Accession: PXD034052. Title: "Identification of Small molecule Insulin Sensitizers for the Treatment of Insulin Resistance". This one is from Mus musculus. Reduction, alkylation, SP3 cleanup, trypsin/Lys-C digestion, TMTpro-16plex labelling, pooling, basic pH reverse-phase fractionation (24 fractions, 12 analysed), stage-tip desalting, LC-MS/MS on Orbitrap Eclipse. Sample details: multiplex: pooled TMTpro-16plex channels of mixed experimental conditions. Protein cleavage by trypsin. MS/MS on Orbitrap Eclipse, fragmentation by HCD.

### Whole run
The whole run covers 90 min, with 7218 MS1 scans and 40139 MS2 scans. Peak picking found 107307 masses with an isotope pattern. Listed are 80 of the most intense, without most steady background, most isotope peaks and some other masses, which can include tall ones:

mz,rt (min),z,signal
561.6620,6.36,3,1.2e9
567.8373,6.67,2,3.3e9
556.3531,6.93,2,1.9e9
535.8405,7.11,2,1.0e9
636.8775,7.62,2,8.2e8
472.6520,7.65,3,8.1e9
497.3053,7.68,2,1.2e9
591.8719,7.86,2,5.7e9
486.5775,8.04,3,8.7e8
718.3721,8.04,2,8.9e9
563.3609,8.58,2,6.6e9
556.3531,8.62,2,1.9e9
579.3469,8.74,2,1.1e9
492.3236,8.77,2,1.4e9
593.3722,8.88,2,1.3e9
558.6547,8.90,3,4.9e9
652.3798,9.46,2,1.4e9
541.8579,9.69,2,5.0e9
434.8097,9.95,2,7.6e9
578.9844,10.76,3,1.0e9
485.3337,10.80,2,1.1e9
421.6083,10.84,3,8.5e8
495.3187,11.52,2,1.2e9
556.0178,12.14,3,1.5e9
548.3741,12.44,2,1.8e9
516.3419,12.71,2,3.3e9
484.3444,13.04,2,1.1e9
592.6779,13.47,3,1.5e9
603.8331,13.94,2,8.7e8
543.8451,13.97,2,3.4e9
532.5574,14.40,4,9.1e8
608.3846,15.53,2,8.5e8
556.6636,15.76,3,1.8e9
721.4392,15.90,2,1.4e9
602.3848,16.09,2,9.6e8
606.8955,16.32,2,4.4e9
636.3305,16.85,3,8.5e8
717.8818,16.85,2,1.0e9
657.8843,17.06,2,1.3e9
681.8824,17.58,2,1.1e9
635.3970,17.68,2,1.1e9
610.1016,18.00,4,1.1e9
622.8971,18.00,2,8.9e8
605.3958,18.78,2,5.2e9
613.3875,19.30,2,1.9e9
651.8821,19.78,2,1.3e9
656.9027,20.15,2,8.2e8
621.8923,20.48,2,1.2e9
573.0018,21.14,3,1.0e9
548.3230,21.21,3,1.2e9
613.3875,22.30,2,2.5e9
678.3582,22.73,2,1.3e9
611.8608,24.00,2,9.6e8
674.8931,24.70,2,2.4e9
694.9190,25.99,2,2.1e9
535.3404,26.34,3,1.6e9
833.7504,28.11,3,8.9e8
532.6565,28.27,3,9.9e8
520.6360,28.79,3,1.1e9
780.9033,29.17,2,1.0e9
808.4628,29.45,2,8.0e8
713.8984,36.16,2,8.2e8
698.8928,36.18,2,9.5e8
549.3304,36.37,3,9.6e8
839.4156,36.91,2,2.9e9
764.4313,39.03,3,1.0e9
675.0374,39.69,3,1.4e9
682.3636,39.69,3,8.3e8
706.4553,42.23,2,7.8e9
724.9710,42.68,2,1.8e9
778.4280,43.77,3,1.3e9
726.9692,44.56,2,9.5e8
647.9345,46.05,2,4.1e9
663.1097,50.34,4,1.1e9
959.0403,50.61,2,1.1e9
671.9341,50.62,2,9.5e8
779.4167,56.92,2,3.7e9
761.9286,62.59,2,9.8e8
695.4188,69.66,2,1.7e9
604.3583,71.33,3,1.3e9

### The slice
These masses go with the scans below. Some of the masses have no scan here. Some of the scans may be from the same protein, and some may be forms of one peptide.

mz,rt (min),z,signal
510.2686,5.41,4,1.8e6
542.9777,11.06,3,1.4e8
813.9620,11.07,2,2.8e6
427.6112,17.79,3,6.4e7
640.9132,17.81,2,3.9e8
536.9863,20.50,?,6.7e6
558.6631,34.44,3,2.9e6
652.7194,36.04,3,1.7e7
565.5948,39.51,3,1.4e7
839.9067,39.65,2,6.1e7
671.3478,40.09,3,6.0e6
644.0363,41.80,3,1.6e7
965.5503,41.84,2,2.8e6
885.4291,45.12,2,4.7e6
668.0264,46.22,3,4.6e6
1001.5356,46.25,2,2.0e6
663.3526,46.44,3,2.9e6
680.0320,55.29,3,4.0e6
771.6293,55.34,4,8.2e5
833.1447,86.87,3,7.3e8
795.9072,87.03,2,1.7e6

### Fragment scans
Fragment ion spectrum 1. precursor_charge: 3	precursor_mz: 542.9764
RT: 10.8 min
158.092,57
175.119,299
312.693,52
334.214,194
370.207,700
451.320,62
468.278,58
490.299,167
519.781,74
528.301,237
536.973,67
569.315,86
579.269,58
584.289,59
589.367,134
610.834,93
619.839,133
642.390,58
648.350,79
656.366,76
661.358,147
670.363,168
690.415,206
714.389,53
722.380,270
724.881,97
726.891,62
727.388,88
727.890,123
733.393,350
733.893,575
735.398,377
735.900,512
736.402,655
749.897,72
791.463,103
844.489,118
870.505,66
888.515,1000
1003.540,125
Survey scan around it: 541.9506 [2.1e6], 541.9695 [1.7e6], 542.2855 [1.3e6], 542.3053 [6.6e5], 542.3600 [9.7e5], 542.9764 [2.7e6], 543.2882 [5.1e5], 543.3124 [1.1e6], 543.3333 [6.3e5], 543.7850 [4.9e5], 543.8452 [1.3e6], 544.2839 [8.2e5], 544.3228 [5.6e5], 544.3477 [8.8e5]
Best candidate: [TMTpro]-YRDPTTVTTLR
Conf.: almost certain, 99%
Fragment assignments:
175.12 → y1
490.30 → y4
589.37 → y5
690.42 → y6
791.46 → y7
888.52 → y8
1003.54 → y9
468.28 → b1
312.69 → b2 2+
370.21 → b3 2+
519.78 → b6 2+
569.32 → b7 2+
619.84 → b8 2+
670.36 → b9 2+
158.09 → y1-NH3
870.51 → y8-H2O
722.38 → b3-NH3
610.83 → b8-H2O 2+
661.36 → b9-H2O 2+
536.97 → p-H2O 3+

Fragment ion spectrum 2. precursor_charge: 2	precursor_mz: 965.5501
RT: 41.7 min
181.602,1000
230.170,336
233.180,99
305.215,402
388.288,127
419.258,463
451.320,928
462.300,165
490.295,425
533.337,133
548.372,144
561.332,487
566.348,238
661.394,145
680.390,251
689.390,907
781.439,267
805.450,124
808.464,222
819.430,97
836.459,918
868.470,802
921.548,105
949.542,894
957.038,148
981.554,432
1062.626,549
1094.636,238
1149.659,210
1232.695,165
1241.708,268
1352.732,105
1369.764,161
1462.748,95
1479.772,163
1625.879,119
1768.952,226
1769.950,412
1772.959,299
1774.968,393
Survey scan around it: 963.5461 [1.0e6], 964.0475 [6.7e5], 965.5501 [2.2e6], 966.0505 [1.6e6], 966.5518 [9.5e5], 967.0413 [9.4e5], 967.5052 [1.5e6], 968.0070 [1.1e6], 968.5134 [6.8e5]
Best candidate: [TMTpro]-NAAQFLLSTNDK[TMTpro]
Conf.: almost certain, 99%
Fragment assignments:
451.32 → y1
566.35 → y2
680.39 → y3
781.44 → y4
868.47 → y5
981.55 → y6
1094.64 → y7
1241.71 → y8
1369.76 → y9
419.26 → b1
490.30 → b2
561.33 → b3
689.39 → b4
836.46 → b5
949.54 → b6
1062.63 → b7
1149.66 → b8
1479.77 → b11
1352.73 → y9-NH3
819.43 → b5-NH3
1232.70 → b9-H2O
1462.75 → b11-NH3
462.30 → a2
533.34 → a3
661.39 → a4
808.46 → a5
921.55 → a6
957.04 → p-NH3 2+
305.22 → tag ion

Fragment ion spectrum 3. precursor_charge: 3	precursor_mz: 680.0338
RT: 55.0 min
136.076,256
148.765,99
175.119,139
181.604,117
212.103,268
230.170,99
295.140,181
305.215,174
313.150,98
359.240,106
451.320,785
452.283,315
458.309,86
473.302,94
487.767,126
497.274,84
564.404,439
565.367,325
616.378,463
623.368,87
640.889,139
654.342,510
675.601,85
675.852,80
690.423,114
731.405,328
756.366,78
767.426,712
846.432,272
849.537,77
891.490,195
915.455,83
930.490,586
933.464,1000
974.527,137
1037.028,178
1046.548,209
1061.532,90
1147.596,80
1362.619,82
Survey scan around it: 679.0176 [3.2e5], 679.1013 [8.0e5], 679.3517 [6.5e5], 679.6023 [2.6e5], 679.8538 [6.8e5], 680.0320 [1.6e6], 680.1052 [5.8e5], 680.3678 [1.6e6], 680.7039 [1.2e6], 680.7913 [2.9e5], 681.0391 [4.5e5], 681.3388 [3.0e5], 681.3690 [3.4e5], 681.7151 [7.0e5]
Best candidate: [TMTpro]-FLDPNTLSDDGTVALR
Conf.: almost certain, 99%
Fragment assignments:
175.12 → y1
359.24 → y3
458.31 → y4
616.38 → y6
731.41 → y7
846.43 → y8
933.46 → y9
1046.55 → y10
1147.60 → y11
452.28 → b1
565.37 → b2
891.49 → b5
915.46 → y9-H2O
974.53 → b6-H2O
295.14 → internal PNT-H2O
313.15 → internal PNT
305.22 → tag ion

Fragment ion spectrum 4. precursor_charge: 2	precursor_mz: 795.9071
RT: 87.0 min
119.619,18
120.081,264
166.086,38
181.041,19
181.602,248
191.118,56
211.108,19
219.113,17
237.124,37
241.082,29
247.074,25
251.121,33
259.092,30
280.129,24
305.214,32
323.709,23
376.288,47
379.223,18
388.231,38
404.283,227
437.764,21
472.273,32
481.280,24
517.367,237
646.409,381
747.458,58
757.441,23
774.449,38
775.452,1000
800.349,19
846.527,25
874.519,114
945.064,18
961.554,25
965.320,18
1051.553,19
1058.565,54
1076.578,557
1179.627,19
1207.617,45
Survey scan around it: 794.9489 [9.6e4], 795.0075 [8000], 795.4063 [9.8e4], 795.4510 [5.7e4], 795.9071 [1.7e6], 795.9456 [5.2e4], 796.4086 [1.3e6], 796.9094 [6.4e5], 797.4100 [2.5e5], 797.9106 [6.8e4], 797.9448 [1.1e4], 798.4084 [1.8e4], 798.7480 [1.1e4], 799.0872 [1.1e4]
Best candidate: [TMTpro]-VIEEVSDMFAF
Conf.: almost certain, 99%
Fragment assignments:
166.09 → y1
237.12 → y2
404.28 → b1
517.37 → b2
646.41 → b3
775.45 → b4
874.52 → b5
961.55 → b6
1076.58 → b7
1207.62 → b8
219.11 → y2-H2O
757.44 → b4-H2O
1058.57 → b7-H2O
376.29 → a1
747.46 → a4
846.53 → a5
1179.63 → a8
241.08 → internal EE-H2O
247.07 → internal DM
259.09 → internal EE
120.08 → Imm-F
305.21 → tag ion

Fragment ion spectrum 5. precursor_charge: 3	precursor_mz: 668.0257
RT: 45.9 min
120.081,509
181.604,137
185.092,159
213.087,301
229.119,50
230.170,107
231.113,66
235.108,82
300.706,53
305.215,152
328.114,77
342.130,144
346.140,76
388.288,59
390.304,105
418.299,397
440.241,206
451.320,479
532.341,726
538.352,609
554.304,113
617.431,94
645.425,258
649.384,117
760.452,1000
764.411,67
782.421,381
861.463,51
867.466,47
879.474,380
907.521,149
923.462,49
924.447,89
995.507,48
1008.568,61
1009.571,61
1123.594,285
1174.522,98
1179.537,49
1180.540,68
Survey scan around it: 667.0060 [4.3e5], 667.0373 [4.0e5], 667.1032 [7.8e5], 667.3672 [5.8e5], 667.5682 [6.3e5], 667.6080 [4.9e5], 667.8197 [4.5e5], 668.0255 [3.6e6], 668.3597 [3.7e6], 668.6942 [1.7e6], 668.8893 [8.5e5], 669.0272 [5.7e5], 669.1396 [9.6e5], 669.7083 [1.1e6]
Best candidate: [TMTpro]-INIDFTDPDESK[TMTpro]
Conf.: almost certain, 99%
Fragment assignments:
451.32 → y1
538.35 → y2
782.42 → y4
879.47 → y5
440.24 → y5 2+
418.30 → b1
532.34 → b2
645.43 → b3
760.45 → b4
907.52 → b5
1008.57 → b6
1123.59 → b7
649.38 → y3-H2O
764.41 → y4-H2O
861.46 → y5-H2O
390.30 → a1
617.43 → a3
185.09 → internal DP-CO
213.09 → internal DP
229.12 → internal ID
328.11 → internal DPD
342.13 → internal PDE
120.08 → Imm-F
305.22 → tag ion
1009.57 → b6 13C

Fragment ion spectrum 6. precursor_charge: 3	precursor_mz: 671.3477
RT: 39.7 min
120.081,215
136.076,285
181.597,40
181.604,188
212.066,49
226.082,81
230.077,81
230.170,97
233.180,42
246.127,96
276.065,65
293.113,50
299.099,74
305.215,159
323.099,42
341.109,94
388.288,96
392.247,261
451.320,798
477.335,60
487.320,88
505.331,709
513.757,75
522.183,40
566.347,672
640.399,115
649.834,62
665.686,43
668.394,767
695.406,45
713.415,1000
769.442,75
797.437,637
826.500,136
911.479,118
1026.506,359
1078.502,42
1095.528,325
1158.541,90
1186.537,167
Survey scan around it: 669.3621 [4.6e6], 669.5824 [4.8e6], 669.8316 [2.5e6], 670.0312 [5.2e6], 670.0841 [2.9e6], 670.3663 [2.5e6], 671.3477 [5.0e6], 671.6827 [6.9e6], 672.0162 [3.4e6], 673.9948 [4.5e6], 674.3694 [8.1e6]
Best candidate: [TMTpro]-SLYENDC[Carbamidomethyl]IFDK[TMTpro]
Conf.: almost certain, 99%
Fragment assignments:
451.32 → y1
566.35 → y2
713.42 → y3
826.50 → y4
392.25 → b1
505.33 → b2
668.39 → b3
797.44 → b4
911.48 → b5
1026.51 → b6
1186.54 → b7
695.41 → y3-H2O
487.32 → b2-H2O
477.34 → a2
640.40 → a3
769.44 → a4
1158.54 → a7
230.08 → internal ND
276.07 → internal DC[Carbamidomethyl]
293.11 → internal YE
522.18 → internal YEND
120.08 → Imm-F
136.08 → Imm-Y
305.22 → tag ion

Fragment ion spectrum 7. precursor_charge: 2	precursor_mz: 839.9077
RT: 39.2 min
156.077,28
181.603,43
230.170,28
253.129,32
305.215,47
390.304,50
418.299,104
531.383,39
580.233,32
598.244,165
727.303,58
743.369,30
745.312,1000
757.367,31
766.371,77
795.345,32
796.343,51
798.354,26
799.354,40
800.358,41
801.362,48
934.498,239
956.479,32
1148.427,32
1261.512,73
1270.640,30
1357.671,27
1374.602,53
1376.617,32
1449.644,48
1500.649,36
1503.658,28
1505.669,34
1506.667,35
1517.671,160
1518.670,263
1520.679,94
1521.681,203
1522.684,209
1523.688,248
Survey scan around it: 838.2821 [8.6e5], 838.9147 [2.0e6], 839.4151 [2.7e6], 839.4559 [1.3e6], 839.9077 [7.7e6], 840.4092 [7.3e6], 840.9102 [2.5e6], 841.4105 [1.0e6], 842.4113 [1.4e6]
Best candidate: [TMTpro]-LLQC[Carbamidomethyl]DPSSASQF with a sodium ion in place of a proton (+21.982 Da) (unlocalised)
Conf.: about even, 40%
Alternatives: something else, about even, 60%
Fragment assignments:
1148.43 → y10
1261.51 → y11
418.30 → b1
531.38 → b2
956.48 → b5
390.30 → a1
305.22 → tag ion

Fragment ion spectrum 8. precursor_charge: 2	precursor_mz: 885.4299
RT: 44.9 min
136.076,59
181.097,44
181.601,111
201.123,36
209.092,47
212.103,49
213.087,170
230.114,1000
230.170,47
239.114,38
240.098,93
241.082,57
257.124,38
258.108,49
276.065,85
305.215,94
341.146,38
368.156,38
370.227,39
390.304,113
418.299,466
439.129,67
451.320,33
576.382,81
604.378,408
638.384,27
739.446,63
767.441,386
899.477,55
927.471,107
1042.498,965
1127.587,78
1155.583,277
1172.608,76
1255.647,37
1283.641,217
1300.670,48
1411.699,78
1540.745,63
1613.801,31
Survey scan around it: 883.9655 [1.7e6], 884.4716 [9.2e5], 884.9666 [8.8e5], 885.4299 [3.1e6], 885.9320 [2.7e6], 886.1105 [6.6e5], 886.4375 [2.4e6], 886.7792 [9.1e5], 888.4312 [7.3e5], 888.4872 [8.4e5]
Best candidate: [TMTpro]-LWYC[Carbamidomethyl]DLQQEPN
Conf.: almost certain, 99%
Fragment assignments:
230.11 → y2
418.30 → b1
604.38 → b2
767.44 → b3
927.47 → b4
1042.50 → b5
1155.58 → b6
1283.64 → b7
1411.70 → b8
1540.75 → b9
212.10 → y2-H2O
213.09 → y2-NH3
341.15 → y3-H2O
390.30 → a1
576.38 → a2
739.45 → a3
899.48 → a4
1127.59 → a6
1255.65 → a7
240.10 → internal QE-H2O
257.12 → internal QQ
258.11 → internal QE
276.07 → internal C[Carbamidomethyl]D
439.13 → internal YC[Carbamidomethyl]D
136.08 → Imm-Y
305.22 → tag ion

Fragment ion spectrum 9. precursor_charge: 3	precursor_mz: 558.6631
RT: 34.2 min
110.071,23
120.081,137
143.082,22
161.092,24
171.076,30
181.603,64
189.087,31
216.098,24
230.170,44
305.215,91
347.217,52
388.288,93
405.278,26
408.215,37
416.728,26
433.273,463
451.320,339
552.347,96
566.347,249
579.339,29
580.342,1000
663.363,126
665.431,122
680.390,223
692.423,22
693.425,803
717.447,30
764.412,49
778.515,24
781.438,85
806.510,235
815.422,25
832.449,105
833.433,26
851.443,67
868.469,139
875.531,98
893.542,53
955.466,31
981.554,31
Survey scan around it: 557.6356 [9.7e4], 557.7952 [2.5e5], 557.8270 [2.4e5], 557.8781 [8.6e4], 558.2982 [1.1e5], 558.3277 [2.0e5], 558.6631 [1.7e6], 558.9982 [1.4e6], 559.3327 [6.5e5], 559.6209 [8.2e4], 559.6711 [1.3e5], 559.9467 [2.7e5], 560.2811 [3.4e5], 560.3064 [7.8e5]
Compared with scan 2, the neutral mass is about 256.12 Da lighter. The peaks in common include that scan's y1, y2, y3, y4, y5 and y6. Moved by the same mass: scan 2's b4 to 433.27 (b1 here), b5 to 580.34 (b2 here), b6 to 693.43 (b3 here), b7 to 806.51 (b4 here), b8 to 893.54 (b5 here).
Best candidate: [TMTpro]-QFLLSTNDK[TMTpro]
Conf.: almost certain, 99%
Fragment assignments:
451.32 → y1
566.35 → y2
680.39 → y3
781.44 → y4
868.47 → y5
981.55 → y6
433.27 → b1
580.34 → b2
693.43 → b3
806.51 → b4
893.54 → b5
663.36 → y3-NH3
764.41 → y4-NH3
851.44 → y5-NH3
875.53 → b5-H2O
405.28 → a1
552.35 → a2
665.43 → a3
778.52 → a4
161.09 → internal ST-CO
171.08 → internal ST-H2O
189.09 → internal ST
216.10 → internal TN
120.08 → Imm-F
305.22 → tag ion

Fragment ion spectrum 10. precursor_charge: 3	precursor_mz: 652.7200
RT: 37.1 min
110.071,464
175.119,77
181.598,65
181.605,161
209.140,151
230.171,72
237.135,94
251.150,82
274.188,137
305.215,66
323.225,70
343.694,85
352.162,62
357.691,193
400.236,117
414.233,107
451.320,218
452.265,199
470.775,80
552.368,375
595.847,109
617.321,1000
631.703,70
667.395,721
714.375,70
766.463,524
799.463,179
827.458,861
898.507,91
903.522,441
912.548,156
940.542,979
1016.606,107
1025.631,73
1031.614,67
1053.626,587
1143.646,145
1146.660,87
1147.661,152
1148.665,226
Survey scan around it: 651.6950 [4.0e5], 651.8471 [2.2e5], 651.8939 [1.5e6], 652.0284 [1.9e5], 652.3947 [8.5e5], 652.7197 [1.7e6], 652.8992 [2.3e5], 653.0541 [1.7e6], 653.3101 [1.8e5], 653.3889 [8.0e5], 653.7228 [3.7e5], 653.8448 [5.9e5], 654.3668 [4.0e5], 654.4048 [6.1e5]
Best candidate: [TMTpro]-QSN[Ammonia-loss]PLLIHVDTK[TMTpro]
Conf.: about even, 50%
Alternatives: [TMTpro]-Q[Ammonia-loss]SNPLLIHVDTK[TMTpro], less likely, 25%; something else, less likely, 25%
These differ only in where the modification sits.
Fragment assignments, taking the likeliest candidate:
451.32 → y1
552.37 → y2
667.40 → y3
766.46 → y4
903.52 → y5
452.27 → y5 2+
1016.61 → y6
617.32 → b3
714.38 → b4
827.46 → b5
940.54 → b6
1053.63 → b7
595.85 → b8 2+
799.46 → a5
912.55 → a6
1025.63 → a7
209.14 → internal HV-CO
237.14 → internal HV
251.15 → internal IH
352.16 → internal HVD
110.07 → Imm-H
305.22 → tag ion

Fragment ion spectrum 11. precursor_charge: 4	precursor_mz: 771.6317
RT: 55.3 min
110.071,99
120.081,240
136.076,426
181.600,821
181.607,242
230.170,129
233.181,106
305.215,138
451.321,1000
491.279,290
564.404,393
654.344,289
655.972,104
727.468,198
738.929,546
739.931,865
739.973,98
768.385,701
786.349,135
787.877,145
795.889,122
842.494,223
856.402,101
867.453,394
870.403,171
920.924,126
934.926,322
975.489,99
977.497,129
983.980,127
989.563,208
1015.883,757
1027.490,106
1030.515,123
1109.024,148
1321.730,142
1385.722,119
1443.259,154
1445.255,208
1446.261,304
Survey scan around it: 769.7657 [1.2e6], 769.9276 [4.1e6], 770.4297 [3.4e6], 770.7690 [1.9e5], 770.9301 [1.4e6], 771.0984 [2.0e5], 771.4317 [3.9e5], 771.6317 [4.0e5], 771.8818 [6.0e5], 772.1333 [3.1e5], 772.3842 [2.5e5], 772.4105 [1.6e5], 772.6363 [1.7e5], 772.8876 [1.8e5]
Best candidate: [TMTpro]-GEYNVYSTFQSHEPEFDYLK[TMTpro] + a sodium ion in place of a proton (+21.982 Da) (site open)
Conf.: highly likely, 90%
Fragment assignments:
451.32 → y1
564.40 → y2
727.47 → y3
842.49 → y4
989.56 → y5
795.89 → y10 2+
983.98 → y13 2+
1027.49 → y14 2+
1109.02 → y15 2+
491.28 → b2
654.34 → b3
768.39 → b4
867.45 → b5
1030.52 → b6
934.93 → b13 2+
110.07 → Imm-H
120.08 → Imm-F
136.08 → Imm-Y
305.22 → tag ion

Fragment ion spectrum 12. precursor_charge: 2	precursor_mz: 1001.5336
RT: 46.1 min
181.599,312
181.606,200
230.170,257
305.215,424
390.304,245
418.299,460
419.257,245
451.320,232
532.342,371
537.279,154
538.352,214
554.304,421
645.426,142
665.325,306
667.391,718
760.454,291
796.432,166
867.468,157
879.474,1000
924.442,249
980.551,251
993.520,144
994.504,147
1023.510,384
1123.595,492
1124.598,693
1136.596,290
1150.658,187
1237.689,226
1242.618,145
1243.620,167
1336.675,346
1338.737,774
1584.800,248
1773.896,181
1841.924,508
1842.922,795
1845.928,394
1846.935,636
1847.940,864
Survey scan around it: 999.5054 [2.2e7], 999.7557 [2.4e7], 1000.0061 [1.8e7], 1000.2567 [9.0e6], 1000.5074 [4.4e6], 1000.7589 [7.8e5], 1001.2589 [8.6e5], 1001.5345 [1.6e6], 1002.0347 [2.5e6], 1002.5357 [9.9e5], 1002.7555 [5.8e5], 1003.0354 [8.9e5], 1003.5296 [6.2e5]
Same neutral mass as scan 5, at another charge and at about the same time. Shared peaks include that scan's b1, b2, b3, b4, b7, y1, y2 and y5.
Best candidate: [TMTpro]-INIDFTDPDESK[TMTpro]
Conf.: almost certain, 99%
Fragment assignments:
451.32 → y1
538.35 → y2
667.39 → y3
879.47 → y5
994.50 → y6
1242.62 → y8
418.30 → b1
532.34 → b2
645.43 → b3
760.45 → b4
1123.60 → b7
390.30 → a1
305.22 → tag ion
1243.62 → y8 13C

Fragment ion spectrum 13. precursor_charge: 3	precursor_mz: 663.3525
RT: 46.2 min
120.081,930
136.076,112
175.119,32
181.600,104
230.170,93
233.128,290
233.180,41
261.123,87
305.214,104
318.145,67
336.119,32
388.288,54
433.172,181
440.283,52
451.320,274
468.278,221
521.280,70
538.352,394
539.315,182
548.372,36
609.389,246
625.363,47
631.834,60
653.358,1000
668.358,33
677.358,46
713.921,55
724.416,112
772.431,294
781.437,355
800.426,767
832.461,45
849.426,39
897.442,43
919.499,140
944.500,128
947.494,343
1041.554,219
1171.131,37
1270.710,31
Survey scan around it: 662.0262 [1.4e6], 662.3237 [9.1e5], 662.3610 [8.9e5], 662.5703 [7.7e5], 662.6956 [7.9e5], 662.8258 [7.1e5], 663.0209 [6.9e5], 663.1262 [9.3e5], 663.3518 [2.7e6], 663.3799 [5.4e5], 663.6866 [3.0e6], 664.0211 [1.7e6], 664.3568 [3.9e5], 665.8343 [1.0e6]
Best candidate: [TMTpro]-YANFFPYGDASK[TMTpro]
Conf.: almost certain, 99%
Fragment assignments:
451.32 → y1
538.35 → y2
609.39 → y3
724.42 → y4
781.44 → y5
944.50 → y6
1041.55 → y7
521.28 → y7 2+
468.28 → b1
539.32 → b2
653.36 → b3
800.43 → b4
947.49 → b5
440.28 → a1
625.36 → a3
772.43 → a4
919.50 → a5
233.13 → internal PY-CO
261.12 → internal PY
318.15 → internal PYG
336.12 → internal YGD
433.17 → internal PYGD
120.08 → Imm-F
136.08 → Imm-Y
305.21 → tag ion

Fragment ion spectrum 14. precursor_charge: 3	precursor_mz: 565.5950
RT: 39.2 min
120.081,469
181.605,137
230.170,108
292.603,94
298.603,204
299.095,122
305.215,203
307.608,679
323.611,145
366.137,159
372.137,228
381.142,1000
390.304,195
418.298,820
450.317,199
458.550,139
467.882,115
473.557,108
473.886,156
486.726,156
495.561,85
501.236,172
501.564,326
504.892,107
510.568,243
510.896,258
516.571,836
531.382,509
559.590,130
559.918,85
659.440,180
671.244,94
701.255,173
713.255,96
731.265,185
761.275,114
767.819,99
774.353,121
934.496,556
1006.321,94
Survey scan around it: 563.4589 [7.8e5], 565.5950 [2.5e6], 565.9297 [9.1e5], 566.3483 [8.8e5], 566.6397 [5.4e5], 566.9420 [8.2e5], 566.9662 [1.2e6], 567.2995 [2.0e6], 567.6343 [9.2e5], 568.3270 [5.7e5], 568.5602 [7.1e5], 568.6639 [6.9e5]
Best candidate: no peptide assigned

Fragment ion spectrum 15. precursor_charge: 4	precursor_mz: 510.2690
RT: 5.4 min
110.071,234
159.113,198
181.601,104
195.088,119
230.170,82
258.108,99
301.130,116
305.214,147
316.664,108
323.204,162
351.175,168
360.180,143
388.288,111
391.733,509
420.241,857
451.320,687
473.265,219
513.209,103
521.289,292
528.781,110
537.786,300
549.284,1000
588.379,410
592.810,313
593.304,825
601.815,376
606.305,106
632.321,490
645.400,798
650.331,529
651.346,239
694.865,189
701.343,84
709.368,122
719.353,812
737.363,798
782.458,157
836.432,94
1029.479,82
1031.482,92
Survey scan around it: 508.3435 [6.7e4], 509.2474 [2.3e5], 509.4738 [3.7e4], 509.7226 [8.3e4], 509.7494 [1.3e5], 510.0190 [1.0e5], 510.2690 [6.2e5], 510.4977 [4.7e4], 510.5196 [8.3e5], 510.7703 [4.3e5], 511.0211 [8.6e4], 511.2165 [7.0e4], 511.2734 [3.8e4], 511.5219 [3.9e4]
Best candidate: [TMTpro]-DETSVQEYHGHK[TMTpro]
Conf.: almost certain, 99%
Fragment assignments:
451.32 → y1
588.38 → y2
645.40 → y3
323.20 → y3 2+
782.46 → y4
391.73 → y4 2+
473.27 → y5 2+
537.79 → y6 2+
601.82 → y7 2+
651.35 → y8 2+
694.87 → y9 2+
420.24 → b1
549.28 → b2
650.33 → b3
737.36 → b4
836.43 → b5
528.78 → y6-H2O 2+
592.81 → y7-H2O 2+
593.30 → y7-NH3 2+
632.32 → b3-H2O
719.35 → b4-H2O
521.29 → a2
709.37 → a4
195.09 → internal HG
258.11 → internal QE
301.13 → internal YH
110.07 → Imm-H
305.21 → tag ion

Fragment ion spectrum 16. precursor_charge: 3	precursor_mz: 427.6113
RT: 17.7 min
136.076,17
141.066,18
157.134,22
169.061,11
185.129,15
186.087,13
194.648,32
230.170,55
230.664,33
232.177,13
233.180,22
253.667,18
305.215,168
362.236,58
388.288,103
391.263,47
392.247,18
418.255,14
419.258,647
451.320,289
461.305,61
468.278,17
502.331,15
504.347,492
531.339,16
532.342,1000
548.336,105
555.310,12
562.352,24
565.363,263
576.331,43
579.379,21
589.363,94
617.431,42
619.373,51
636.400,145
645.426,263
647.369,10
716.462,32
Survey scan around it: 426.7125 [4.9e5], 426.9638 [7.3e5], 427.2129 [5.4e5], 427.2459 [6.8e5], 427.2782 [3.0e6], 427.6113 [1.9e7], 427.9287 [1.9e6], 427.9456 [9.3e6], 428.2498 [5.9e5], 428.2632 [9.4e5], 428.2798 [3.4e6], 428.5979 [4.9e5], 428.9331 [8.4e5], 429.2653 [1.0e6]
Best candidate: [TMTpro]-GGILANK[TMTpro]
Conf.: almost certain, 99%
Fragment assignments:
451.32 → y1
565.36 → y2
636.40 → y3
362.24 → b1
419.26 → b2
532.34 → b3
645.43 → b4
716.46 → b5
548.34 → y2-NH3
619.37 → y3-NH3
391.26 → a2
504.35 → a3
617.43 → a4
157.13 → internal LA-CO
185.13 → internal LA
186.09 → internal AN
305.22 → tag ion

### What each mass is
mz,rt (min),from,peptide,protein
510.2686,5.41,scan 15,[TMTpro]-DETSVQEYHGHK[TMTpro],Prep
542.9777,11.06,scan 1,[TMTpro]-YRDPTTVTTLR,Ppp2r2a
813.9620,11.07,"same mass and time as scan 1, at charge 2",[TMTpro]-YRDPTTVTTLR,Ppp2r2a
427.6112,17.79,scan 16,[TMTpro]-GGILANK[TMTpro],Prep
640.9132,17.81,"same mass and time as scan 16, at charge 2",[TMTpro]-GGILANK[TMTpro],Prep
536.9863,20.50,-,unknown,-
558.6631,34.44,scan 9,[TMTpro]-QFLLSTNDK[TMTpro],Ppp2r2a
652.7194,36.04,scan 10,[TMTpro]-QSN[Ammonia-loss]PLLIHVDTK[TMTpro] (only a guess),"Prep, if the peptide is right"
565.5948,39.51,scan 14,unknown,-
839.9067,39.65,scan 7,"[TMTpro]-LLQC[Carbamidomethyl]DPSSASQF, carrying a sodium ion in place of a proton (+21.982 Da) at an undetermined site (only a guess)","Hpcal1 (or a close relative), if the peptide is right"
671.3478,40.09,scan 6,[TMTpro]-SLYENDC[Carbamidomethyl]IFDK[TMTpro],Ppp2r2a (or a close relative)
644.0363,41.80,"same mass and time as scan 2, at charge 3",[TMTpro]-NAAQFLLSTNDK[TMTpro],Ppp2r2a
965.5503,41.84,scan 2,[TMTpro]-NAAQFLLSTNDK[TMTpro],Ppp2r2a
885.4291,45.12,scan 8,[TMTpro]-LWYC[Carbamidomethyl]DLQQEPN,Prep
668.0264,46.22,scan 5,[TMTpro]-INIDFTDPDESK[TMTpro],Prep
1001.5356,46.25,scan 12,[TMTpro]-INIDFTDPDESK[TMTpro],Prep
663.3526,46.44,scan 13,[TMTpro]-YANFFPYGDASK[TMTpro],Hpcal1 (or a close relative)
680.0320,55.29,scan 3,[TMTpro]-FLDPNTLSDDGTVALR,Prep
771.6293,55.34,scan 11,[TMTpro]-GEYNVYSTFQSHEPEFDYLK[TMTpro] with a sodium ion in place of a proton (+21.982 Da) (unlocalised),Ppp2r2a (or a close relative)
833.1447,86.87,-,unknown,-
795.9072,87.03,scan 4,[TMTpro]-VIEEVSDMFAF,Prep

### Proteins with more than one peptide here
- Scans 1, 2, 6, 9 and 11: 5 peptides of Serine/threonine-protein phosphatase 2A 55 kDa regulatory subunit B alpha isoform (Ppp2r2a, Q6P1F6). These scans cover residues 69-88, 106-117, 143-153 and 335-345 of its 447 residues. 2 of the peptides could also come from a close relative.
- Scans 3, 4, 5, 8, 12, 15 and 16: 6 peptides of Prolyl endopeptidase (Prep, Q9QUR6). These scans cover residues 12-23, 113-128, 261-271, 314-325, 517-523 and 689-699 of its 710 residues. Scan 10 may belong here too.